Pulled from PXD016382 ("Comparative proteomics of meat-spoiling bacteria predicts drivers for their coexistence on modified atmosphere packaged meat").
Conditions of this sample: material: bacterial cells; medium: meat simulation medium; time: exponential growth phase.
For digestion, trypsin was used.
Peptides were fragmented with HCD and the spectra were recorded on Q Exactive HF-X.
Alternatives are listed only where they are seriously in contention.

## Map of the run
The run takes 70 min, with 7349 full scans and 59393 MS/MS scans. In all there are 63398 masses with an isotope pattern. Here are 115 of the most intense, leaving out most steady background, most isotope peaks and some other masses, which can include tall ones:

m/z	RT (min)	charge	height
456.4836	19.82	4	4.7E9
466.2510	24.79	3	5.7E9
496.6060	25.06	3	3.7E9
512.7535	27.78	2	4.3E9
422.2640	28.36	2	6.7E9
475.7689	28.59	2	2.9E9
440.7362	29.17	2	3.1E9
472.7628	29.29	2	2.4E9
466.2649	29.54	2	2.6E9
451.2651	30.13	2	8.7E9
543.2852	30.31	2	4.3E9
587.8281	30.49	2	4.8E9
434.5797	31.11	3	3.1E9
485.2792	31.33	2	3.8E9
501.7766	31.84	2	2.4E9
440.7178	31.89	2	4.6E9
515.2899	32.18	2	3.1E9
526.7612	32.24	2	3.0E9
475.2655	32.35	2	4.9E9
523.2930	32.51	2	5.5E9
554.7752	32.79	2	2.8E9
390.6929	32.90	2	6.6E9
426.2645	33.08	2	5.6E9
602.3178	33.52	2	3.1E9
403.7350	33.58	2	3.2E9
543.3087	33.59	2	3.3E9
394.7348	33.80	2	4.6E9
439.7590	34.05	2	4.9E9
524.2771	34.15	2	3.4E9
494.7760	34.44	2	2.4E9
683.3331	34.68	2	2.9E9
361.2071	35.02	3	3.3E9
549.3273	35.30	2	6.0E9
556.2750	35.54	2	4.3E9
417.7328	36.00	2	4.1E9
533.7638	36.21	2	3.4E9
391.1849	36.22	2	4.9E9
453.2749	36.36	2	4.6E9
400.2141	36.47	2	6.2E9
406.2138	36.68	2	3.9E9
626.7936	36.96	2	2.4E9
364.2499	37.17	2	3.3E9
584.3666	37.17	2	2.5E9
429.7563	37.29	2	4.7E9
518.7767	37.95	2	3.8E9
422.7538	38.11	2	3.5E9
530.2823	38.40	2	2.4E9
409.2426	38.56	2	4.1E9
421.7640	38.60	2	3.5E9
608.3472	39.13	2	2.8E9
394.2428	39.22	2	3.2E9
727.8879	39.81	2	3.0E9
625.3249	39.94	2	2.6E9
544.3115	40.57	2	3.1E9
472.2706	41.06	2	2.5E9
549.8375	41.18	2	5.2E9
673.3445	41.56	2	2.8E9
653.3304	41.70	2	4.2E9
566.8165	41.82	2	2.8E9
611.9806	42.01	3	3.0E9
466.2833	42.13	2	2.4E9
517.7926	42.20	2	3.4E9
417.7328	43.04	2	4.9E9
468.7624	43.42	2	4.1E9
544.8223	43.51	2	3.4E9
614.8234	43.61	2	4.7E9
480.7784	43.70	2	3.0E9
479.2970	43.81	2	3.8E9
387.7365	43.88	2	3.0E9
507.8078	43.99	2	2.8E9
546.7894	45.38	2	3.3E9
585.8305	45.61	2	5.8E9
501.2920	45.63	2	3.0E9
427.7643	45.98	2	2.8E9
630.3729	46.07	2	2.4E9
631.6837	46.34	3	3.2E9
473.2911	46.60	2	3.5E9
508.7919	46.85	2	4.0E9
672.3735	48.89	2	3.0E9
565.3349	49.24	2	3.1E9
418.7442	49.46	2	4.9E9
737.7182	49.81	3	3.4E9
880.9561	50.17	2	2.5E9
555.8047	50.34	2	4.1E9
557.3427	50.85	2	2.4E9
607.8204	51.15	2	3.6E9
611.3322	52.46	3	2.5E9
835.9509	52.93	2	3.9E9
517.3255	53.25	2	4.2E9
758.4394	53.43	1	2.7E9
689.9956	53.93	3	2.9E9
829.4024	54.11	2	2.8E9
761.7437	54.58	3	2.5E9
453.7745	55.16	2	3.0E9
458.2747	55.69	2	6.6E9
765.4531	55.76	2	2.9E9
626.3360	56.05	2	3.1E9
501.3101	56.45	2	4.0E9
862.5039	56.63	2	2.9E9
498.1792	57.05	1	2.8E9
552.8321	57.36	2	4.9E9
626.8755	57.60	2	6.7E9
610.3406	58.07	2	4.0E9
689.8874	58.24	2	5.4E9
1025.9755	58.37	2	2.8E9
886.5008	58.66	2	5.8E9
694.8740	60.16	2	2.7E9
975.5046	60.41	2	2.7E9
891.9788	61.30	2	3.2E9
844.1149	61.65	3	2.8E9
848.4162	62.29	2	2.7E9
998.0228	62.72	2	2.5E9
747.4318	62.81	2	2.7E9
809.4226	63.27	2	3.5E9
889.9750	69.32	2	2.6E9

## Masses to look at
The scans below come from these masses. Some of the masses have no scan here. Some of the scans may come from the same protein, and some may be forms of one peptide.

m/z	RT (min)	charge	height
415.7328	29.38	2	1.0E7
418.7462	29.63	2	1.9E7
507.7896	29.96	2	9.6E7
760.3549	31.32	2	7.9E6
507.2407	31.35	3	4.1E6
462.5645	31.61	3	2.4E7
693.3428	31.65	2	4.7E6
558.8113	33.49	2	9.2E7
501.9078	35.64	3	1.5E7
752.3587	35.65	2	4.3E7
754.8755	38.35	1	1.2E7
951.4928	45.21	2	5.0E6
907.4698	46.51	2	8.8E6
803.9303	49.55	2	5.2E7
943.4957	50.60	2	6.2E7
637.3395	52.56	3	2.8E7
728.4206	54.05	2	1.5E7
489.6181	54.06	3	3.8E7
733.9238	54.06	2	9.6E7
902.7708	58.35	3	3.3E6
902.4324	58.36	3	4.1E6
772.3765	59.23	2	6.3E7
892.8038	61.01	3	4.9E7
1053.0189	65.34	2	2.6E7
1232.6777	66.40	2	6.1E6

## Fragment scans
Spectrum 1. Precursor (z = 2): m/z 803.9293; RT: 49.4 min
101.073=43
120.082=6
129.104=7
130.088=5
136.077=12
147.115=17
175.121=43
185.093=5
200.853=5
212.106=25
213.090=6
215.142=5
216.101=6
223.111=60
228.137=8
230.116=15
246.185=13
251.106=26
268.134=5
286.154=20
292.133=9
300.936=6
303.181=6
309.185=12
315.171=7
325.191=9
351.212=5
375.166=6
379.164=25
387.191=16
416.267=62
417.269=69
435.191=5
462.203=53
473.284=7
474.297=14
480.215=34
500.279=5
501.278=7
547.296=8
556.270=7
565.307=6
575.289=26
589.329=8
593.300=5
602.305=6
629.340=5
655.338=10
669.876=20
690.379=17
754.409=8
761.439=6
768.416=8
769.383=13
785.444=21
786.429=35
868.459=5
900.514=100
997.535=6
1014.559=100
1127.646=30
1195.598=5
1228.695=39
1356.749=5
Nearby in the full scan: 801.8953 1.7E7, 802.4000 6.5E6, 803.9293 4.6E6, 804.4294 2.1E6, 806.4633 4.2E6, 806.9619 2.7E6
Fragment assignments: imm(Q) = 101.07, y1-H2O = 129.10, y1-NH3 = 130.09, imm(Y) = 136.08, y1 = 147.12, NP internal = 212.11, TI internal = 215.14, a2 = 223.11, IN internal = 228.14, QT internal = 230.12, y2 = 246.19, b2 = 251.11, YQ internal = 292.13, INP internal = 325.19, b3 = 379.16, b4-H2O = 462.20, y4 = 474.30, b4 = 480.22, PLTDE internal = 556.27, a5 = 565.31, b5-H2O = 575.29, y5 = 589.33, b5 = 593.30, PLTDEV internal = 655.34, y12-H2O++ = 669.88, y6 = 690.38, y7-H2O = 785.44, y7-NH3 = 786.43, y8 = 900.51, y9-NH3 = 997.54, y9 = 1014.56, y10 = 1127.65, y11 = 1228.70, y12 = 1356.75
Hits:
1) SYQTINPLTDEVVK	99%
Protein: NAD-dependent succinate-semialdehyde dehydrogenase (C122C_0523, A0A9Q3SYT6)

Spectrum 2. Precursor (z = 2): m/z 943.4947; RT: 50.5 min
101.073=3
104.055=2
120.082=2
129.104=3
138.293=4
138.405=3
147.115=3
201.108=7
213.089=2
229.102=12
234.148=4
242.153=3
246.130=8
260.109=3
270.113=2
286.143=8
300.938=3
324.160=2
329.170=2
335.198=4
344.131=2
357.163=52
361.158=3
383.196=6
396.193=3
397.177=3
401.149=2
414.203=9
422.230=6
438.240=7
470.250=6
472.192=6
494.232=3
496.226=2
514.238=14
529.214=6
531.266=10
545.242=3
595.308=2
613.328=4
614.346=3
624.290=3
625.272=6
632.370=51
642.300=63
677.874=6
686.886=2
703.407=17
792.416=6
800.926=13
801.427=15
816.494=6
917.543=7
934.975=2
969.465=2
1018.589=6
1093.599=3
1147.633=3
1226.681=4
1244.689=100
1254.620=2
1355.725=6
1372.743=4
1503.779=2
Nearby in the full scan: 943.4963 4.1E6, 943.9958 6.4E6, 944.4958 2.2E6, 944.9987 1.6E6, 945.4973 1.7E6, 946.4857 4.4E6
Fragment assignments: imm(Q) = 101.07, imm(M) = 104.06, y1-H2O = 129.10, y1 = 147.12, PM-CO internal = 201.11, DP internal = 213.09, PM internal = 229.10, y2 = 234.15, MQ internal = 260.11, GDP internal = 270.11, b3 = 286.14, y3 = 335.20, DPM internal = 344.13, PMQ internal = 357.16, b4 = 383.20, y4 = 422.23, DPMQ internal = 472.19, b5-H2O = 496.23, b5 = 514.24, PETTLA internal = 613.33, b6-H2O = 624.29, b6-NH3 = 625.27, y6 = 632.37, b6 = 642.30, y13-H2O++ = 677.87, y7 = 703.41, y15-NH3++ = 792.42, y15++ = 800.93, y15++ isotope = 801.43, y8 = 816.49, y9 = 917.54, precursor-NH3++ = 934.98, y10 = 1018.59, y11 = 1147.63, y12-H2O = 1226.68, y12 = 1244.69, b12 = 1254.62, y13-NH3 = 1355.73, y13 = 1372.74, y14 = 1503.78
Hits:
1) LGDPMQPETTLAPLSTSK	99%
Protein: NAD-dependent succinate-semialdehyde dehydrogenase (C122C_0523, A0A9Q3SYT6)

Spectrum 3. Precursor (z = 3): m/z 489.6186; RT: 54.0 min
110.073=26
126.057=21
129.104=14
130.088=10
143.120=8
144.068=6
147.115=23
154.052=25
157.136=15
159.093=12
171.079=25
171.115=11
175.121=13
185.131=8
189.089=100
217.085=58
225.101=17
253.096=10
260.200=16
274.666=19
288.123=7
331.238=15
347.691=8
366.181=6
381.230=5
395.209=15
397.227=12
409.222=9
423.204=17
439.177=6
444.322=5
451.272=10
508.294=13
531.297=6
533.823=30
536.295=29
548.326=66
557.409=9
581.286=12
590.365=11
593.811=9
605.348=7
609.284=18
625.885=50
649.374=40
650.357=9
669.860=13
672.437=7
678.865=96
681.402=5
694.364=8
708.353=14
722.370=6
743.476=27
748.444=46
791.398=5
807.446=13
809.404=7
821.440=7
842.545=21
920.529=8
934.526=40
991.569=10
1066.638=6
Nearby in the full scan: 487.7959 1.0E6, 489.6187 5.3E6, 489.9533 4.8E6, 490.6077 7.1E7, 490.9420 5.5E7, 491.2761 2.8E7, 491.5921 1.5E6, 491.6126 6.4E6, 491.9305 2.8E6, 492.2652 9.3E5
Fragment assignments: imm(H) = 110.07, y1-H2O = 129.10, y1-NH3 = 130.09, y1 = 147.12, a2 = 189.09, b2 = 217.09, y2 = 260.20, b3 = 288.12, y3 = 331.24, SHVA internal = 395.21, ALSH internal = 409.22, HVAD internal = 423.20, y4 = 444.32, y10++ = 533.82, y5 = 557.41, y11++ = 590.37, y12++ = 625.89, y6 = 672.44, y13-H2O++ = 681.40, y7 = 743.48, y8 = 842.55, y10 = 1066.64
Hits:
1) SEALSHVADLIALK	99%
Protein: NAD-dependent succinate-semialdehyde dehydrogenase (C122C_0523, A0A9Q3SYT6)
Looks chimeric with: IGLDHWVTPYLR, charge 3, m/z 490.61; its peaks: b2 = 171.12, y1 = 175.12, y3 = 451.27, y4 = 548.33, y5 = 649.37, b6 = 722.37, y6 = 748.44, b7 = 821.44, y7 = 934.53

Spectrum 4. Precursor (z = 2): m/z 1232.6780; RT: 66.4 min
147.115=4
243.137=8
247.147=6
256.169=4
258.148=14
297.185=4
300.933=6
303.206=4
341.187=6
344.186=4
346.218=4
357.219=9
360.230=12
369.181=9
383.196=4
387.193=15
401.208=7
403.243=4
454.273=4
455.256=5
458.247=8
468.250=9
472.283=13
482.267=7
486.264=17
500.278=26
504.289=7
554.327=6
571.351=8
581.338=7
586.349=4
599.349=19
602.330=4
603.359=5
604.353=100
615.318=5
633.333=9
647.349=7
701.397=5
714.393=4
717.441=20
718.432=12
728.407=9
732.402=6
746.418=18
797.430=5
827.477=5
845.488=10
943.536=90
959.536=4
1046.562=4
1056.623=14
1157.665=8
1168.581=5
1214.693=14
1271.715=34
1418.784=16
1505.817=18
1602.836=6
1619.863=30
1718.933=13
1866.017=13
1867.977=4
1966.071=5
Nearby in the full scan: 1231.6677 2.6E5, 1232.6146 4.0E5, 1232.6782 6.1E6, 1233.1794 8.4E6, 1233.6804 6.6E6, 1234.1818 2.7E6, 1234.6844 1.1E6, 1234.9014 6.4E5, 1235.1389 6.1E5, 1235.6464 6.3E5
Fragment assignments: y1 = 147.12, b2 = 243.14, VF internal = 247.15, GVV internal = 256.17, TGV internal = 258.15, y3 = 303.21, b3 = 344.19, VVF internal = 346.22, TGVV internal = 357.22, y4 = 360.23, b4-H2O = 383.20, ETGV internal = 387.19, b4 = 401.21, PFGGV internal = 458.25, a5 = 472.28, b5-H2O = 482.27, b5 = 500.28, a6 = 571.35, b6-H2O = 581.34, b6 = 599.35, y6 = 604.35, y7 = 717.44, b7-H2O = 728.41, b7 = 746.42, b8-H2O = 827.48, b8 = 845.49, y9 = 943.54, b9 = 959.54, b10 = 1046.56, y10 = 1056.62, y11 = 1157.67, y12 = 1214.69, y13 = 1271.72, y14 = 1418.78, y15 = 1505.82, y16-NH3 = 1602.84, y16 = 1619.86, y17 = 1718.93, y18 = 1866.02
Hits:
1) IETGVVFVNSFGGTLPELPFGGVK	99%
Protein: NAD-dependent succinate-semialdehyde dehydrogenase (C122C_0523, A0A9Q3SYT6)

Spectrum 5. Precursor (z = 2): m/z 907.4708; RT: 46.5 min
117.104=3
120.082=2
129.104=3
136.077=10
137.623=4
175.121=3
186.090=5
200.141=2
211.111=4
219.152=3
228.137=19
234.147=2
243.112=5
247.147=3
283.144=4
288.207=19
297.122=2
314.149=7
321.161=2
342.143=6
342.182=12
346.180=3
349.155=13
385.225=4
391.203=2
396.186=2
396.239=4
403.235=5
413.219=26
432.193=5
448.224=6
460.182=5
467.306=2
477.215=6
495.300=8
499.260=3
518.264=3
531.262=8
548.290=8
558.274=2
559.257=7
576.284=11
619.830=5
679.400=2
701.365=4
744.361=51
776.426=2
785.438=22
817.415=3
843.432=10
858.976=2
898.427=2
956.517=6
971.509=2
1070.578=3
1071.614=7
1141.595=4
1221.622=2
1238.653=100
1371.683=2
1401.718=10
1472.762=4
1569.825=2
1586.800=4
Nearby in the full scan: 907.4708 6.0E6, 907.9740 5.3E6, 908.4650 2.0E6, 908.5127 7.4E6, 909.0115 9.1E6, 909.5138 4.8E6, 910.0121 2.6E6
Fragment assignments: imm(Y) = 136.08, y1 = 175.12, NA internal = 186.09, a2 = 200.14, b2-NH3 = 211.11, b2 = 228.14, QN internal = 243.11, PGQ internal = 283.14, y2 = 288.21, QNA internal = 314.15, b3 = 342.18, NAY internal = 349.16, y3-H2O = 385.23, y3 = 403.24, b4 = 413.22, QNAY internal = 477.22, PGQLV internal = 495.30, y4 = 518.26, a5 = 548.29, b5-H2O = 558.27, b5-NH3 = 559.26, b5 = 576.28, y11++ = 619.83, y12++ = 701.37, y6 = 744.36, y7 = 843.43, y8 = 956.52, b9 = 971.51, b10 = 1070.58, y10 = 1141.60, y11-NH3 = 1221.62, y11 = 1238.65, y12 = 1401.72, y13 = 1472.76, y14 = 1586.80
Hits:
1) VQNAYPGQLVPEDDIR	99%
Protein: DNA-entry nuclease (Competence-specific nuclease) (C122C_0874, A0A9Q3SXF7)

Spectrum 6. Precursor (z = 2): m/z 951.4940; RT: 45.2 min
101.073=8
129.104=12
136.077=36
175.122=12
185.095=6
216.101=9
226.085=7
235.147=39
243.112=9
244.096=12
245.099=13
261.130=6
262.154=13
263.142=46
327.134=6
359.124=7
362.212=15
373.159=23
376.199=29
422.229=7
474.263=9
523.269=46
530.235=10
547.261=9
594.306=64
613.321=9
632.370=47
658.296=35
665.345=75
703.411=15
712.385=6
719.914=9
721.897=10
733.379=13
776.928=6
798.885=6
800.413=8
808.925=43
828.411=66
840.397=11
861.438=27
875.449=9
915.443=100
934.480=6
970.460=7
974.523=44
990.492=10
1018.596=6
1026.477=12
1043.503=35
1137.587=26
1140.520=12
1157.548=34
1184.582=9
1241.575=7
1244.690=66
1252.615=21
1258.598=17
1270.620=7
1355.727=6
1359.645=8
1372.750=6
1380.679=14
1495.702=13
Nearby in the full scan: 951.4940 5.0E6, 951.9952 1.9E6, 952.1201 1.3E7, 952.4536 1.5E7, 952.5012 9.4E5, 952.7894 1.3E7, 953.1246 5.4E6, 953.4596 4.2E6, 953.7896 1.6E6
Compared with scan 2, the neutral mass is about 16.00 Da heavier. Recurring here: that scan's y4, y6, y7, y10, y12 and y13. Shifted by that mass, divided by the ion's charge: scan 2's b5 to 530.24, b6 to 658.30, b12 to 1270.62, y15++ to 808.93.
Fragment assignments: imm(Q) = 101.07, y1-H2O = 129.10, y4 = 422.23, b5 = 530.24, y6 = 632.37, b6 = 658.30, y7 = 703.41, y15-CH4SO++ = 776.93, y15-NH3++ = 800.41, y15++ = 808.93, y10 = 1018.60, y12 = 1244.69, b12-H2O = 1252.62, b12 = 1270.62, y13-NH3 = 1355.73, y13 = 1372.75
Hits:
1) LGDPM[+15.9949]QPETTLAPLSTSK	90%
Protein: NAD-dependent succinate-semialdehyde dehydrogenase (C122C_0523, A0A9Q3SYT6)

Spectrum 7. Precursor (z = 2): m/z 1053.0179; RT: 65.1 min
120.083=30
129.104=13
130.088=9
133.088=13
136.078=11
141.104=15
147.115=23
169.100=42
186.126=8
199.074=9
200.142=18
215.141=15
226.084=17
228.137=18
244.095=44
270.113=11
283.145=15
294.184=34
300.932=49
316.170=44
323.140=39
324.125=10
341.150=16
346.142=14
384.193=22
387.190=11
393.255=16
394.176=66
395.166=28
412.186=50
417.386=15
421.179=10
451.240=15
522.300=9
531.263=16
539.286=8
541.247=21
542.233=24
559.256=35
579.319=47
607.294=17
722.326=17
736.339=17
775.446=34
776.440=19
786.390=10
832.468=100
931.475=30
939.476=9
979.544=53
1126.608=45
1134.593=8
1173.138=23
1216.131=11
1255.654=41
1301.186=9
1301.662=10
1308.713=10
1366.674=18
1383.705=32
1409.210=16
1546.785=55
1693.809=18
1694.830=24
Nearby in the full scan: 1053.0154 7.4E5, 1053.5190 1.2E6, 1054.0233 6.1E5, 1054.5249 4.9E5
Fragment assignments: imm(F) = 120.08, y1-H2O = 129.10, y1-NH3 = 130.09, imm(Y) = 136.08, PA-CO internal = 141.10, y1 = 147.12, PA internal = 169.10, b2-H2O = 226.08, b2 = 244.10, NPA internal = 283.15, y2 = 294.18, PAF internal = 316.17, b3-H2O = 323.14, b3-NH3 = 324.13, b3 = 341.15, a4 = 384.19, y3 = 393.26, b4-H2O = 394.18, b4-NH3 = 395.17, b4 = 412.19, YQE internal = 421.18, y4 = 522.30, a5 = 531.26, b5-H2O = 541.25, b5-NH3 = 542.23, b5 = 559.26, y5 = 579.32, PAFYQ internal = 607.29, b6 = 722.33, PAFYQE internal = 736.34, y7 = 775.45, y8 = 832.47, y16++ = 931.48, y9 = 979.54, y10 = 1126.61, y11 = 1255.65, y12-NH3 = 1366.67, y12 = 1383.71, y13 = 1546.79
Hits:
1) ENPAFYQEFFGPVGEVFK	99%
Protein: NAD-dependent succinate-semialdehyde dehydrogenase (C122C_0523, A0A9Q3SYT6)

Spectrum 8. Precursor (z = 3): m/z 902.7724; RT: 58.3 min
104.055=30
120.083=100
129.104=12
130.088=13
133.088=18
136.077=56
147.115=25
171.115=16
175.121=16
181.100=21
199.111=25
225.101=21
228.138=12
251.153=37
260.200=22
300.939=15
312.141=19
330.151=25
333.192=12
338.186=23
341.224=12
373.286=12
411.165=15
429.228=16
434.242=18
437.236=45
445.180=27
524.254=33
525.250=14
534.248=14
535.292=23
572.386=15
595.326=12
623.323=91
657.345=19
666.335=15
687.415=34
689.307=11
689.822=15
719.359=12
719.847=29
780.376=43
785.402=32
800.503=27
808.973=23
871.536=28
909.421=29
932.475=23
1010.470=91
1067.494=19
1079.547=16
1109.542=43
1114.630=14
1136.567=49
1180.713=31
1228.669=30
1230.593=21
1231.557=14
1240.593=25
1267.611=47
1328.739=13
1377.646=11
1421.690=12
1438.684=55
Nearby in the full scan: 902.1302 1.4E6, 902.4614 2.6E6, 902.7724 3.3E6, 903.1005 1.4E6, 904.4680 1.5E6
Fragment assignments: imm(M) = 104.06, imm(F) = 120.08, imm(Y) = 136.08, PT-CO internal = 171.12, y1 = 175.12, PT-H2O internal = 181.10, PT internal = 199.11, b2 = 225.10, HI internal = 251.15, MPT-H2O internal = 312.14, MPT internal = 330.15, y3 = 333.19, b3 = 338.19, y4 = 434.24, y5 = 535.29, b6 = 657.35, y6 = 666.34, y13++ = 719.85, y7 = 780.38, b7 = 785.40, y8 = 909.42, b8 = 932.48, y9 = 1010.47, b9 = 1079.55, y10 = 1109.54, b10 = 1136.57, y11 = 1240.59, b11 = 1267.61, y13 = 1438.68
Hits:
1) SHIVGYQFFGMPTMVTENMTTGTR picked at isotope +1	99%
Protein: DNA-entry nuclease (Competence-specific nuclease) (C122C_0874, A0A9Q3SXF7)

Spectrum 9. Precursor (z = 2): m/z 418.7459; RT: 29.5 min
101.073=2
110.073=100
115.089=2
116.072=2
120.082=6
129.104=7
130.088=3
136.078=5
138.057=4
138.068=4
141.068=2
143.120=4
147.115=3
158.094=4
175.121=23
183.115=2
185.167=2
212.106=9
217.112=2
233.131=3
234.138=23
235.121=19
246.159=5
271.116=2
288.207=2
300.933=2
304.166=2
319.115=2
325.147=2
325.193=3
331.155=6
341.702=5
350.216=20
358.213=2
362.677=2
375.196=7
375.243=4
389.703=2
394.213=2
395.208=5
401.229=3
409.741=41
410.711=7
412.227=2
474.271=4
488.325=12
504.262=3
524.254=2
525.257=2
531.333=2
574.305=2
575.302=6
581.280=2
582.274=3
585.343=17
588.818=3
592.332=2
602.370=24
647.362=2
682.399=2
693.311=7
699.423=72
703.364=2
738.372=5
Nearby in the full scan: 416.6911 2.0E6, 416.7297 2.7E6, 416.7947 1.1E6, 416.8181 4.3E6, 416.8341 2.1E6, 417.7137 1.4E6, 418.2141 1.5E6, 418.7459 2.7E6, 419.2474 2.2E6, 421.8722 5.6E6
Fragment assignments: imm(H) = 110.07, y1-NH3 = 158.09, y1 = 175.12, PN internal = 212.11, b2-H2O = 217.11, b2 = 235.12, y2 = 288.21, PNI internal = 325.19, b3-H2O = 331.16, y6-NH3++ = 341.70, y6++ = 350.22, y3-NH3 = 358.21, y3 = 375.24, precursor-H2O++ = 409.74, PNIS internal = 412.23, y4 = 488.33, y5-NH3 = 585.34, y5 = 602.37, y6-NH3 = 682.40, y6 = 699.42
Hits:
1) HPNISIR	99%
Protein: DNA-entry nuclease (Competence-specific nuclease) (C122C_0874, A0A9Q3SXF7)

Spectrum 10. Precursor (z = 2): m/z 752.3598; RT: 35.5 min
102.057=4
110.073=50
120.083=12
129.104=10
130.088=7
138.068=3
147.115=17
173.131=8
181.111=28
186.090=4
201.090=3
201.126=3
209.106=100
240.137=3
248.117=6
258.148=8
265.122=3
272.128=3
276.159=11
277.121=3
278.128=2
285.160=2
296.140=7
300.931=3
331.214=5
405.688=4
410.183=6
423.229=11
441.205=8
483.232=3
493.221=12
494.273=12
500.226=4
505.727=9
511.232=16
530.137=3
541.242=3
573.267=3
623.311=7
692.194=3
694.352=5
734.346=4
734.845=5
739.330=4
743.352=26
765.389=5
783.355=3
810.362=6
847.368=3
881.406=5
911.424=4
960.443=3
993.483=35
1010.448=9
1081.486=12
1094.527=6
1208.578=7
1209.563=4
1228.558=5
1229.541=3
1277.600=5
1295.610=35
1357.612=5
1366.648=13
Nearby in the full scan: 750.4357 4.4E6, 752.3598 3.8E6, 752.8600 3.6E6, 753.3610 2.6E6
Fragment assignments: imm(E) = 102.06, imm(H) = 110.07, imm(F) = 120.08, y1-H2O = 129.10, y1-NH3 = 130.09, y1 = 147.12, a2 = 181.11, AE internal = 201.09, b2 = 209.11, y2-H2O = 258.15, AAE internal = 272.13, y2 = 276.16, FE internal = 277.12, b3-H2O = 278.13, b3 = 296.14, b8++ = 405.69, b4 = 410.18, y3 = 423.23, b9++ = 441.21, b5-H2O = 493.22, PMAAE internal = 500.23, b10++ = 505.73, b5 = 511.23, b11++ = 541.24, y5 = 623.31, y6 = 694.35, b7 = 739.33, precursor-H2O++ = 743.35, y7 = 765.39, b8 = 810.36, b9 = 881.41, y9 = 993.48, b10 = 1010.45, b11 = 1081.49, y10 = 1094.53, y11 = 1208.58, b12 = 1228.56, y12-H2O = 1277.60, y12 = 1295.61, b13 = 1357.61, y13 = 1366.65
Hits:
1) HASNTPMAAEAFEK	99%
Protein: NAD-dependent succinate-semialdehyde dehydrogenase (C122C_0523, A0A9Q3SYT6)

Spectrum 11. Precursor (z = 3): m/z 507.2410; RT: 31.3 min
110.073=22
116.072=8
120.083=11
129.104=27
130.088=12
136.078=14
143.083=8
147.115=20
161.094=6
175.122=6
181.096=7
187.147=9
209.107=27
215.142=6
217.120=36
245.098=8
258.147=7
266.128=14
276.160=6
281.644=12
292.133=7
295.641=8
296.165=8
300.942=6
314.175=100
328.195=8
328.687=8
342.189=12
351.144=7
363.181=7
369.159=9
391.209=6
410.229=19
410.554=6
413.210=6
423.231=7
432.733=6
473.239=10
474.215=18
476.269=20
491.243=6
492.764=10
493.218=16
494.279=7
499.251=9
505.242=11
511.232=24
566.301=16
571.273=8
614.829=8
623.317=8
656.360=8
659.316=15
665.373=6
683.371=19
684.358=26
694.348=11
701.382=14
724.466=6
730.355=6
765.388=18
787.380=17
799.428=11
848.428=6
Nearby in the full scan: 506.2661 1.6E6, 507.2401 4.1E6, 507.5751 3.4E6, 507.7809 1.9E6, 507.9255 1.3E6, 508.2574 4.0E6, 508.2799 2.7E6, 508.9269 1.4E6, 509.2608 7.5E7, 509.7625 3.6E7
Relative to scan 10, this peptide measures about 16.00 Da heavier. Shared peaks include scan 10's b2, b5, y1, y2, y3, y5, y6 and y7.
Fragment assignments: imm(H) = 110.07, imm(F) = 120.08, y1-H2O = 129.10, y1-NH3 = 130.09, y1 = 147.12, b2 = 209.11, y2-H2O = 258.15, y2 = 276.16, b6-H2O++ = 295.64, b7-H2O++ = 369.16, y3 = 423.23, b5-H2O = 493.22, y9++ = 505.24, b5 = 511.23, y5 = 623.32, y6 = 694.35, y7 = 765.39, y8-CH4SO = 848.43
Hits:
1) HASNTPM[+15.9949]AAEAFEK	99%
Protein: NAD-dependent succinate-semialdehyde dehydrogenase (C122C_0523, A0A9Q3SYT6)

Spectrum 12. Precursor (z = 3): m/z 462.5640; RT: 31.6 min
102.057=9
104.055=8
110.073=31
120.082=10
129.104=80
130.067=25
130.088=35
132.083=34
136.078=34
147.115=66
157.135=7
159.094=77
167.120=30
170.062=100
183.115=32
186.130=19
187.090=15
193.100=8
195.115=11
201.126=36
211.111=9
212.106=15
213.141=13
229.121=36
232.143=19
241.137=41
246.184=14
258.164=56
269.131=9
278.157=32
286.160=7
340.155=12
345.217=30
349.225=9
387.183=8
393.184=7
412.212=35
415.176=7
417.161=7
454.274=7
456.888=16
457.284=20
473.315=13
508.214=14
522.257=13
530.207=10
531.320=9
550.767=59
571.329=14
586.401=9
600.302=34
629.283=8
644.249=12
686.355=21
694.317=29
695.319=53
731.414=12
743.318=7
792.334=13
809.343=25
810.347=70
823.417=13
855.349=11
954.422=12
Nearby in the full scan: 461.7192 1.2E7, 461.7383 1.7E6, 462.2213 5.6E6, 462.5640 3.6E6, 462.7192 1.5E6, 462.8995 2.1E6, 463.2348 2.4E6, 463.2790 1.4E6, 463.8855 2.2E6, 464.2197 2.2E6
Fragment assignments: imm(H) = 110.07, y1-H2O = 129.10, y1-NH3 = 130.09, imm(Y) = 136.08, y1 = 147.12, imm(W) = 159.09, y2 = 246.18, a2 = 258.16, b2 = 286.16, y7++ = 412.21, GGYH internal = 415.18, precursor-NH3+++ = 456.89, y4 = 457.28, y9++ = 522.26, YHDN internal = 530.21, y10++ = 550.77, y5 = 571.33, y11++ = 600.30, y6 = 686.36, y7 = 823.42
Hits:
1) WVGGYHDNPNVK	99%
Protein: DNA-entry nuclease (Competence-specific nuclease) (C122C_0874, A0A9Q3SXF7)

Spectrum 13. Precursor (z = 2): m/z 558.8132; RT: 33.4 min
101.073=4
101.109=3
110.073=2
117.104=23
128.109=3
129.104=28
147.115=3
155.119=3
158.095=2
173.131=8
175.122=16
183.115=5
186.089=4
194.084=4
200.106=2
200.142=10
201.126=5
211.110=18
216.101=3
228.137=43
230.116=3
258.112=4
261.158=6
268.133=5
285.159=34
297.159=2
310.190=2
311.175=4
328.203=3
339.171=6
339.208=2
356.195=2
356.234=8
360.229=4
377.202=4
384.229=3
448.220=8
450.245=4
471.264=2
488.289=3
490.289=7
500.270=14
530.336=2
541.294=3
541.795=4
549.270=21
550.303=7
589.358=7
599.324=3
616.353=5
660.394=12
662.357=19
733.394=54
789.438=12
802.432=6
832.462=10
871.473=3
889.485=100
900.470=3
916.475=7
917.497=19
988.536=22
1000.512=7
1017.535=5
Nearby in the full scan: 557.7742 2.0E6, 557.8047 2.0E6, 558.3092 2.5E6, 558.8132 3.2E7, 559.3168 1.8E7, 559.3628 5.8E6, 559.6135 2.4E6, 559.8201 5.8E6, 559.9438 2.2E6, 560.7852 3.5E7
Fragment assignments: imm(Q) = 101.07, y1-NH3 = 158.10, y1 = 175.12, QG internal = 186.09, a2 = 200.14, b2-NH3 = 211.11, b2 = 228.14, b3-NH3 = 268.13, b3 = 285.16, QGVA internal = 356.20, a4 = 356.23, b4 = 384.23, y4 = 448.22, y10-H2O++ = 500.27, y5 = 549.27, precursor-NH3++ = 550.30, y6 = 662.36, y7 = 733.39, y8 = 832.46, y9-H2O = 871.47, y9 = 889.49, y10-NH3 = 1000.51
Hits:
1) VQGVALTGSER	99%
Protein: NAD-dependent succinate-semialdehyde dehydrogenase (C122C_0523, A0A9Q3SYT6)
Looks chimeric with: VTNWQQVGGK, charge 2, m/z 558.80; its peaks: y1 = 147.12, b2 = 201.13, y3 = 261.16, y4 = 360.23, y5 = 488.29, y6 = 616.35, y7 = 802.43, y8 = 916.48

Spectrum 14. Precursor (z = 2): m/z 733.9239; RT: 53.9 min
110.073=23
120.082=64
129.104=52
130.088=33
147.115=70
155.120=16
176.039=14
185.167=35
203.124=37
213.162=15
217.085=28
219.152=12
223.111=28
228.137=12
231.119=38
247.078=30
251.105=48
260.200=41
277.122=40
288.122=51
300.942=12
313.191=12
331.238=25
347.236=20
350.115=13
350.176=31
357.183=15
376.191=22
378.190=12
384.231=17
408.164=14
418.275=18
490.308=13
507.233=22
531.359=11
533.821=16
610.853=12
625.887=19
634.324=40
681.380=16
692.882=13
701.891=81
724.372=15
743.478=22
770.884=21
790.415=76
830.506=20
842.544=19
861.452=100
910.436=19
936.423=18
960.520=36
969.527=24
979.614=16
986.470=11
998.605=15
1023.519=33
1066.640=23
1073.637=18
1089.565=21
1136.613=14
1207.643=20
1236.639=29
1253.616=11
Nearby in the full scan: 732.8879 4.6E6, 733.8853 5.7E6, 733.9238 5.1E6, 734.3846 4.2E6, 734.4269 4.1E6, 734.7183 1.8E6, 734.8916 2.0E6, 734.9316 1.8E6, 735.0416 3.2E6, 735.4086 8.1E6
The same neutral mass as scan 3, in a different charge state and at about the same time. Recurring here: scan 3's y1, y2, y3, y7, y8, y10, y10++ and y12++.
Fragment assignments: imm(H) = 110.07, y1-H2O = 129.10, y1-NH3 = 130.09, y1 = 147.12, b2 = 217.09, y2 = 260.20, b3 = 288.12, y3 = 331.24, y9++ = 490.31, y10++ = 533.82, y12++ = 625.89, b7 = 724.37, y7 = 743.48, y8 = 842.54, b9 = 910.44, y9 = 979.61, b10 = 1023.52, y10 = 1066.64, b11 = 1136.61, b12 = 1207.64
Hits:
1) SEALSHVADLIALK	99%
Protein: NAD-dependent succinate-semialdehyde dehydrogenase (C122C_0523, A0A9Q3SYT6)
Looks chimeric with: VMFEVAGVSEATAR, charge 2, m/z 733.88; its peaks: b2 = 231.12, b3 = 378.19, b4 = 507.23, y6 = 634.32, y8 = 790.42, y9 = 861.45, y10 = 960.52, y11 = 1089.57, y12 = 1236.64

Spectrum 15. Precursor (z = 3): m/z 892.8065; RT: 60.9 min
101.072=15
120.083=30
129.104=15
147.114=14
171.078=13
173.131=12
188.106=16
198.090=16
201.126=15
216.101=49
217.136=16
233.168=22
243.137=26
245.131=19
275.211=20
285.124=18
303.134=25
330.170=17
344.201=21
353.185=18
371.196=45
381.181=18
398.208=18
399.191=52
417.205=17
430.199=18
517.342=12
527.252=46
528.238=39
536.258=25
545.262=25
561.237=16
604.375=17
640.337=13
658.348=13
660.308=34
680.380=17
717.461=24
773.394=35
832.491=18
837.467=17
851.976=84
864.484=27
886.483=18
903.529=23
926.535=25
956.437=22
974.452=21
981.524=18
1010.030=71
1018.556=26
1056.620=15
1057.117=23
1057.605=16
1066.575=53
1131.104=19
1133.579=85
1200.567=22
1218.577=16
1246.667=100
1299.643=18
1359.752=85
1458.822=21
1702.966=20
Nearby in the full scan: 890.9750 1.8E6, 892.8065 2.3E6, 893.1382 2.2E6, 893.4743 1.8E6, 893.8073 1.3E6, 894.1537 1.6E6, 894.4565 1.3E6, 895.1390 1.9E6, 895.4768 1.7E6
Fragment assignments: a1 = 101.07, imm(F) = 120.08, y1-H2O = 129.10, y1 = 147.11, SL-CO internal = 173.13, a2 = 188.11, b2-H2O = 198.09, SL internal = 201.13, b2 = 216.10, PF-CO internal = 217.14, LE internal = 243.14, PF internal = 245.13, y2 = 275.21, b3-H2O = 285.12, b3 = 303.13, SLE internal = 330.17, PFV internal = 344.20, b4-H2O = 398.21, b4-NH3 = 399.19, SSLE internal = 417.21, y4 = 517.34, b5-H2O = 527.25, b5-NH3 = 528.24, b5 = 545.26, y5 = 604.38, b6-H2O = 640.34, b6 = 658.35, y12++ = 680.38, y6 = 717.46, y7 = 832.49, y15++ = 851.98, y8 = 903.53, b10-H2O = 956.44, b10 = 974.45, y18++ = 981.52, y19++ = 1010.03, y9 = 1018.56, y20++ = 1066.58, y21++ = 1131.10, y10 = 1133.58, b12-H2O = 1200.57, b12 = 1218.58, y11 = 1246.67, b13-H2O = 1299.64, y12 = 1359.75, y13 = 1458.82, y15 = 1702.97
Hits:
1) QSSLELGGSDPFVILDDADLSEIKK	99%
Protein: NAD-dependent succinate-semialdehyde dehydrogenase (C122C_0523, A0A9Q3SYT6)

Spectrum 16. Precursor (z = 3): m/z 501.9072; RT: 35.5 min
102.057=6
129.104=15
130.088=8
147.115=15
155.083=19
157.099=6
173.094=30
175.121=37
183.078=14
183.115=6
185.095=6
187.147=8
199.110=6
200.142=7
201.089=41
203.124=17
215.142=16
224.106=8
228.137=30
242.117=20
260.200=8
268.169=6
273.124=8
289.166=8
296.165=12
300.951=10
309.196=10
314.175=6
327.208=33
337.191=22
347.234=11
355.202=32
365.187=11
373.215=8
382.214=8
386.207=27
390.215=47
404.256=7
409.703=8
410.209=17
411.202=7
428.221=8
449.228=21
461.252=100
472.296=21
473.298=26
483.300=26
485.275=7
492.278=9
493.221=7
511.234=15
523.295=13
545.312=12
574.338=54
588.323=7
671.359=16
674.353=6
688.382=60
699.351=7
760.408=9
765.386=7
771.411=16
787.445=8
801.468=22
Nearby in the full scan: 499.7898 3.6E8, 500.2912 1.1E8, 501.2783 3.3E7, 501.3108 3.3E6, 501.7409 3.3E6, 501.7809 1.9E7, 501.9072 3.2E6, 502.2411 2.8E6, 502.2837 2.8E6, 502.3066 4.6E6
The same neutral mass as scan 10, in a different charge state and at about the same time. The peaks in common include that scan's b5, y1 and y7.
Fragment assignments: imm(E) = 102.06, y1-H2O = 129.10, y1-NH3 = 130.09, y1 = 147.12, b5-H2O = 493.22, b5 = 511.23, y7 = 765.39
Hits:
1) HASNTPMAAEAFEK	60%
Protein: NAD-dependent succinate-semialdehyde dehydrogenase (C122C_0523, A0A9Q3SYT6), if the peptide is right

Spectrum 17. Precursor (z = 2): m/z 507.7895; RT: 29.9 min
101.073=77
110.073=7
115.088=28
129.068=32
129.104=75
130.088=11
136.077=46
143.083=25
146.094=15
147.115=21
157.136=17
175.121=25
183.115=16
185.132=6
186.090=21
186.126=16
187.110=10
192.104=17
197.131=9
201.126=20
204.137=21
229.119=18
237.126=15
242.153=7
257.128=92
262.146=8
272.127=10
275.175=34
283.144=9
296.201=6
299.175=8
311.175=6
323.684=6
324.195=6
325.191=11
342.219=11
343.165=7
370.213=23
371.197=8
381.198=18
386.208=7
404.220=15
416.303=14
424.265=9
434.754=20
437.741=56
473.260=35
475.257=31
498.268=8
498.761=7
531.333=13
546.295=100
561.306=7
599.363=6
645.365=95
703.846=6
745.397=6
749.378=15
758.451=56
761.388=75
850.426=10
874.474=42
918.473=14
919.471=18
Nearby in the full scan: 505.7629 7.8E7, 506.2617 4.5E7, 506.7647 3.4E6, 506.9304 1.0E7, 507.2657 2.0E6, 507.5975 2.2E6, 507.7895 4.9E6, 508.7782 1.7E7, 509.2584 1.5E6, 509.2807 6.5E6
Fragment assignments: a2 = 101.07, b2 = 129.07, y1-H2O = 129.10, y1-NH3 = 130.09, y1 = 147.12, GQ internal = 186.09, y2-H2O = 186.13, y2-NH3 = 187.11, y2 = 204.14, QL internal = 242.15, b3 = 257.13, AAE internal = 272.13, y3 = 275.18, GQL internal = 299.18, a4 = 342.22, AAEA internal = 343.17, b4 = 370.21, y4-H2O = 386.21, y4 = 404.22, y9-H2O++ = 434.75, y5 = 475.26, y6 = 546.30, y7 = 645.37, y8 = 758.45
Hits:
1) AGQLVAAEAGK	99%
Protein: NAD-dependent succinate-semialdehyde dehydrogenase (C122C_0523, A0A9Q3SYT6)
Looks chimeric with: AALDDDKLR, charge 2, m/z 508.78; its peaks: b2 = 143.08, y1 = 175.12, b4 = 371.20, y3 = 416.30, y4 = 531.33, y6 = 761.39, y7 = 874.47

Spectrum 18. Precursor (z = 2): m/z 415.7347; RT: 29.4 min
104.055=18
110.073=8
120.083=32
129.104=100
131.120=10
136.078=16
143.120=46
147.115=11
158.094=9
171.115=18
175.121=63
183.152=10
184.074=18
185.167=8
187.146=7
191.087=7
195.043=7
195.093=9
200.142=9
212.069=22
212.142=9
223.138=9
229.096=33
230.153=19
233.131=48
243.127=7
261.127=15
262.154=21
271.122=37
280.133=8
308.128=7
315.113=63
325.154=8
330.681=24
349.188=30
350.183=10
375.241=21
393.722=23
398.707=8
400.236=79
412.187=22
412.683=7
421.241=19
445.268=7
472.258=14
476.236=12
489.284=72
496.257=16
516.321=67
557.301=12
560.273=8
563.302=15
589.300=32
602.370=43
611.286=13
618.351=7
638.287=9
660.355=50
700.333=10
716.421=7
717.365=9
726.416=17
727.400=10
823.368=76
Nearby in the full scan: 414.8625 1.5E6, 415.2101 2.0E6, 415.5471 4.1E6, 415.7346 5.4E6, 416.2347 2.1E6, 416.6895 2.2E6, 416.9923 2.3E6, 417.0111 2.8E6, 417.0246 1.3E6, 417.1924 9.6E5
Fragment assignments: y1-NH3 = 158.09, y1 = 175.12, b2-NH3 = 212.07, b2 = 229.10, y2 = 262.15, b3-NH3 = 325.15, y3 = 375.24, y4-NH3 = 472.26, y4 = 489.28, y5 = 602.37, y6 = 716.42
Hits:
1) NNINLSR	99%
Protein: DUF2273 domain-containing protein (C122C_1165, A0A9Q3SYI7)

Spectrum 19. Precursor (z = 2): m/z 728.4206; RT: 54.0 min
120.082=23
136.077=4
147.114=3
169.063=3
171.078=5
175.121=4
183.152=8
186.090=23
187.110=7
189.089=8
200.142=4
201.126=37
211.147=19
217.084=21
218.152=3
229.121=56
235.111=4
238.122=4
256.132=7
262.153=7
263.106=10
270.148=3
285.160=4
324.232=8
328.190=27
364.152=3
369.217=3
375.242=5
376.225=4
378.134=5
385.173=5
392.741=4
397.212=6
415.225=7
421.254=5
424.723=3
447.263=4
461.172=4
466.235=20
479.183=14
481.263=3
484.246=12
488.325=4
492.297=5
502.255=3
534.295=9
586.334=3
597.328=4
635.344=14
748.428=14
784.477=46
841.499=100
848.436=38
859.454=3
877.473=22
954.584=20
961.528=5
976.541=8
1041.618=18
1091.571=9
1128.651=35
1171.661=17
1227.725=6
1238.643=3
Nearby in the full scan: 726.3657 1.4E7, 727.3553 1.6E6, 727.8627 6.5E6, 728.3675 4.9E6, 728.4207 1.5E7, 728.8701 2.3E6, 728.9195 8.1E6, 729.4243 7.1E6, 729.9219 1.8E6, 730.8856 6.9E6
Fragment assignments: y1 = 175.12, VS internal = 187.11, a2 = 201.13, b2 = 229.12, y2 = 262.15, b3 = 328.19, y3 = 375.24, y7++ = 392.74, b4-H2O = 397.21, b4 = 415.23, y8++ = 421.25, b5-H2O = 484.25, y4 = 488.33, b5 = 502.26, b6-H2O = 597.33, y7 = 784.48, y8 = 841.50, y9 = 954.58, y10 = 1041.62, y11 = 1128.65, y12 = 1227.73
Hits:
1) DIVSSIGPAQIISR	99%
Protein: NAD-dependent succinate-semialdehyde dehydrogenase (C122C_0523, A0A9Q3SYT6)

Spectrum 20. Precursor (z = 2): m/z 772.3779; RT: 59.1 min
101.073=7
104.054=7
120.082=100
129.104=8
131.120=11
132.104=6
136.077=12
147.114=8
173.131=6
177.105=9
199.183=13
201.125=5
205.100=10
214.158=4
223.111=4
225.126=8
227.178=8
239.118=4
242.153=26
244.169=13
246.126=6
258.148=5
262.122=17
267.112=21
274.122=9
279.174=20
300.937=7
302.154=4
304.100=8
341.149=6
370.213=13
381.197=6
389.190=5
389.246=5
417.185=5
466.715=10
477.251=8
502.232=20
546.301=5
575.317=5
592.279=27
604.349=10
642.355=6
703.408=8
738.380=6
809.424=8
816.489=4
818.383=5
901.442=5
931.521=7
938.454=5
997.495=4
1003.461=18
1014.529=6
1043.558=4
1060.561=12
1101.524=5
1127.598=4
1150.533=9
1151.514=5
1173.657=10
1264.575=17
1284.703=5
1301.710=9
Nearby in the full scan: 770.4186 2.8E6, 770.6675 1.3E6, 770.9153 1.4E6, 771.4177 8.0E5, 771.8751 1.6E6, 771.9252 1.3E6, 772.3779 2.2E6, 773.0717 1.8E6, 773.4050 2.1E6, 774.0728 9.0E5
Fragment assignments: imm(F) = 120.08, y1 = 132.10, FG-CO internal = 177.11, FG internal = 205.10, a2 = 239.12, FGG internal = 262.12, b2 = 267.11, y2 = 279.17, PEN internal = 341.15, b8++ = 466.72, b4 = 477.25, b9++ = 502.23, b5 = 592.28, b7 = 818.38, b9 = 1003.46, b10 = 1150.53, b12 = 1264.58
Hits:
1) HEPIDPENAFGGFI picked at isotope +1	99%
Protein: NAD-dependent succinate-semialdehyde dehydrogenase (C122C_0523, A0A9Q3SYT6)

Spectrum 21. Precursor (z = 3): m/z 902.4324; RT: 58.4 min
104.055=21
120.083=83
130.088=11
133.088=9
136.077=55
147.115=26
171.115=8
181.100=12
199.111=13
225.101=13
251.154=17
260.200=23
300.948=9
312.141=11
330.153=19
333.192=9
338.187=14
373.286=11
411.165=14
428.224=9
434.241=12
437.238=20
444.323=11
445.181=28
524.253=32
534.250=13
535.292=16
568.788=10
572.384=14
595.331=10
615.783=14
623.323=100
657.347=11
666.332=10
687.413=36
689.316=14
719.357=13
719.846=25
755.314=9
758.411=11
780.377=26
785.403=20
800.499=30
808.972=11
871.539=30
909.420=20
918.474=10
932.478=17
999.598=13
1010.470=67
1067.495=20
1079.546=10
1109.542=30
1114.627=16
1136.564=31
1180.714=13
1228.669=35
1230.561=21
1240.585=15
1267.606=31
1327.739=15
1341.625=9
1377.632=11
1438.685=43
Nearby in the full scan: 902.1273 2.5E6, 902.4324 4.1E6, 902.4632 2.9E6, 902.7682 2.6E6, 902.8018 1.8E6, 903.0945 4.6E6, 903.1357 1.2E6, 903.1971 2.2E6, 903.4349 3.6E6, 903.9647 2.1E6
Fragment assignments: imm(M) = 104.06, imm(F) = 120.08, imm(Y) = 136.08, PT-CO internal = 171.12, PT-H2O internal = 181.10, PT internal = 199.11, b2 = 225.10, HI internal = 251.15, MPT-H2O internal = 312.14, MPT internal = 330.15, y3 = 333.19, b3 = 338.19, y4 = 434.24, y5 = 535.29, b10++ = 568.79, b6 = 657.35, y6 = 666.33, y13++ = 719.85, y7 = 780.38, b7 = 785.40, y8 = 909.42, b8 = 932.48, y9 = 1010.47, b9 = 1079.55, y10 = 1109.54, b10 = 1136.56, y11 = 1240.59, b11 = 1267.61, y12 = 1341.63, y13 = 1438.69
Hits:
1) SHIVGYQFFGMPTMVTENMTTGTR	99%
Protein: DNA-entry nuclease (Competence-specific nuclease) (C122C_0874, A0A9Q3SXF7)

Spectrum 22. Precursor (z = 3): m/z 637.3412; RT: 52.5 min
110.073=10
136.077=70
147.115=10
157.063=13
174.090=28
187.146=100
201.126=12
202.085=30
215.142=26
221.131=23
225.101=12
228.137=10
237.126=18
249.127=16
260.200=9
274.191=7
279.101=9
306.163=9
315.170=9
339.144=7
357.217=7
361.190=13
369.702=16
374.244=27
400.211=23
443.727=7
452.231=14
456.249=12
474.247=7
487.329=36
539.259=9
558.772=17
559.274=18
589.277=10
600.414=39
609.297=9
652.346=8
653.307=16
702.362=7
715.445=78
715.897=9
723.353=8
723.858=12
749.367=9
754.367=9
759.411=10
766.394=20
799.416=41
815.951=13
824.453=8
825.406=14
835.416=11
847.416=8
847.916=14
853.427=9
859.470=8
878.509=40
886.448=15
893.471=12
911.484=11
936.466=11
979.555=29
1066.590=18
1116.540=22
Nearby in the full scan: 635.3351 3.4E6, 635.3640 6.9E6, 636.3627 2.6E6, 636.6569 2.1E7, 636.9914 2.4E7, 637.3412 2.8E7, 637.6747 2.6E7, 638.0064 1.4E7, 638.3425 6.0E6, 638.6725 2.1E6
Fragment assignments: y7++ = 400.21, y8++ = 443.73, b8++ = 456.25, y4 = 474.25, y5 = 589.28, y6 = 702.36, y7 = 799.42, b7 = 824.45, y8 = 886.45, b8-H2O = 893.47, b8 = 911.48
Hits:
1) WRPVDGLSLSPLDNQGR	90%
Protein: DNA-entry nuclease (Competence-specific nuclease) (C122C_0874, A0A9Q3SXF7)

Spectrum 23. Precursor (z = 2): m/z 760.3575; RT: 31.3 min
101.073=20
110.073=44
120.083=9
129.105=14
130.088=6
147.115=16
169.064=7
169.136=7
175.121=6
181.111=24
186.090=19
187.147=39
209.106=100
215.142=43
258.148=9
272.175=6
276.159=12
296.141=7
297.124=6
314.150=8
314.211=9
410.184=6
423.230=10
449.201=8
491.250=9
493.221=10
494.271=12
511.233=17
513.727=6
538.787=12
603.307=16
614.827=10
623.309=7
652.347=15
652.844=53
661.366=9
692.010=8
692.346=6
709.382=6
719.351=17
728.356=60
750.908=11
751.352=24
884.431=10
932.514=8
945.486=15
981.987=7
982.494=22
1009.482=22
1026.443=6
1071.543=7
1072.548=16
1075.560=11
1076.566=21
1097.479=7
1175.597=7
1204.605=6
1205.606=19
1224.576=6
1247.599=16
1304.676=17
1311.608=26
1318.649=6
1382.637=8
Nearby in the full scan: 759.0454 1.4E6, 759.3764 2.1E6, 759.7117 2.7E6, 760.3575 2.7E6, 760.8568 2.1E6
Same neutral mass as scan 11, at another charge and at about the same time. Recurring here: scan 11's b2, b5, y1, y2, y3 and y5.
Fragment assignments: imm(H) = 110.07, imm(F) = 120.08, y1-H2O = 129.11, y1-NH3 = 130.09, y1 = 147.12, a2 = 181.11, b2 = 209.11, y2-H2O = 258.15, y2 = 276.16, b3 = 296.14, b4 = 410.18, y3 = 423.23, b9++ = 449.20, b5-H2O = 493.22, y4 = 494.27, b5 = 511.23, b10++ = 513.73, y5 = 623.31, precursor-CH4SO++ = 728.36, precursor-H2O++ = 751.35, y9-CH4SO = 945.49, y9 = 1009.48, b10 = 1026.44, b11 = 1097.48, y11 = 1224.58, y12 = 1311.61, y13-CH4SO = 1318.65, y13 = 1382.64
Hits:
1) HASNTPM[+15.9949]AAEAFEK	99%
Protein: NAD-dependent succinate-semialdehyde dehydrogenase (C122C_0523, A0A9Q3SYT6)

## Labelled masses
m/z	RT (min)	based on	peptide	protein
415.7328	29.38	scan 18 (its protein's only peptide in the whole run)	NNINLSR	DUF2273 domain-containing protein (A0A9Q3SYI7) (rests on one peptide)
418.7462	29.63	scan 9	HPNISIR	DNA-entry nuclease (Competence-specific nuclease) (A0A9Q3SXF7)
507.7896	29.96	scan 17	AGQLVAAEAGK	NAD-dependent succinate-semialdehyde dehydrogenase (A0A9Q3SYT6)
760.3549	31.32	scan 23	HASNTPM[+15.9949]AAEAFEK	NAD-dependent succinate-semialdehyde dehydrogenase (A0A9Q3SYT6)
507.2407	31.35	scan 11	HASNTPM[+15.9949]AAEAFEK	NAD-dependent succinate-semialdehyde dehydrogenase (A0A9Q3SYT6)
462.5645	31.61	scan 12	WVGGYHDNPNVK	DNA-entry nuclease (Competence-specific nuclease) (A0A9Q3SXF7)
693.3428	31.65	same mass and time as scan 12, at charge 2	WVGGYHDNPNVK	DNA-entry nuclease (Competence-specific nuclease) (A0A9Q3SXF7)
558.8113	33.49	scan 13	VQGVALTGSER	NAD-dependent succinate-semialdehyde dehydrogenase (A0A9Q3SYT6)
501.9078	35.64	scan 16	HASNTPMAAEAFEK (uncertain)	NAD-dependent succinate-semialdehyde dehydrogenase (A0A9Q3SYT6), if the peptide is right
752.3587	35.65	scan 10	HASNTPMAAEAFEK	NAD-dependent succinate-semialdehyde dehydrogenase (A0A9Q3SYT6)
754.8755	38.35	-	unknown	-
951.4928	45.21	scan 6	LGDPM[+15.9949]QPETTLAPLSTSK	NAD-dependent succinate-semialdehyde dehydrogenase (A0A9Q3SYT6)
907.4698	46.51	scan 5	VQNAYPGQLVPEDDIR	DNA-entry nuclease (Competence-specific nuclease) (A0A9Q3SXF7)
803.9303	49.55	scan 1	SYQTINPLTDEVVK	NAD-dependent succinate-semialdehyde dehydrogenase (A0A9Q3SYT6)
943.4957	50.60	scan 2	LGDPMQPETTLAPLSTSK	NAD-dependent succinate-semialdehyde dehydrogenase (A0A9Q3SYT6)
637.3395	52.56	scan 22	WRPVDGLSLSPLDNQGR	DNA-entry nuclease (Competence-specific nuclease) (A0A9Q3SXF7)
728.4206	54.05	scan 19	DIVSSIGPAQIISR	NAD-dependent succinate-semialdehyde dehydrogenase (A0A9Q3SYT6)
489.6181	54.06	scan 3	SEALSHVADLIALK	NAD-dependent succinate-semialdehyde dehydrogenase (A0A9Q3SYT6)
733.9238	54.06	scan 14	SEALSHVADLIALK	NAD-dependent succinate-semialdehyde dehydrogenase (A0A9Q3SYT6)
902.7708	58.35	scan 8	SHIVGYQFFGMPTMVTENMTTGTR picked at isotope +1	DNA-entry nuclease (Competence-specific nuclease) (A0A9Q3SXF7)
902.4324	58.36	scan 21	SHIVGYQFFGMPTMVTENMTTGTR	DNA-entry nuclease (Competence-specific nuclease) (A0A9Q3SXF7)
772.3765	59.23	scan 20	HEPIDPENAFGGFI picked at isotope +1	NAD-dependent succinate-semialdehyde dehydrogenase (A0A9Q3SYT6)
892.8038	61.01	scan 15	QSSLELGGSDPFVILDDADLSEIKK	NAD-dependent succinate-semialdehyde dehydrogenase (A0A9Q3SYT6)
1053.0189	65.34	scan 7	ENPAFYQEFFGPVGEVFK	NAD-dependent succinate-semialdehyde dehydrogenase (A0A9Q3SYT6)
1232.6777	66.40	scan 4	IETGVVFVNSFGGTLPELPFGGVK	NAD-dependent succinate-semialdehyde dehydrogenase (A0A9Q3SYT6)

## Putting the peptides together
- Scans 1, 2, 3, 4, 6, 7, 10, 11, 13, 14, 15, 17, 19, 20 and 23: 11 peptides of NAD-dependent succinate-semialdehyde dehydrogenase (C122C_0523, A0A9Q3SYT6). These scans cover residues 2-15, 48-61, 106-119, 155-168, 199-220, 224-248, 291-308, 352-369, 406-429 and 455-468 of its 468 residues. Scan 16 may belong here too.
- Scans 5, 8, 9, 12, 21 and 22: 5 peptides of DNA-entry nuclease (Competence-specific nuclease) (C122C_0874, A0A9Q3SXF7). These scans cover residues 98-114, 157-168, 180-219 and 225-231 of its 291 residues.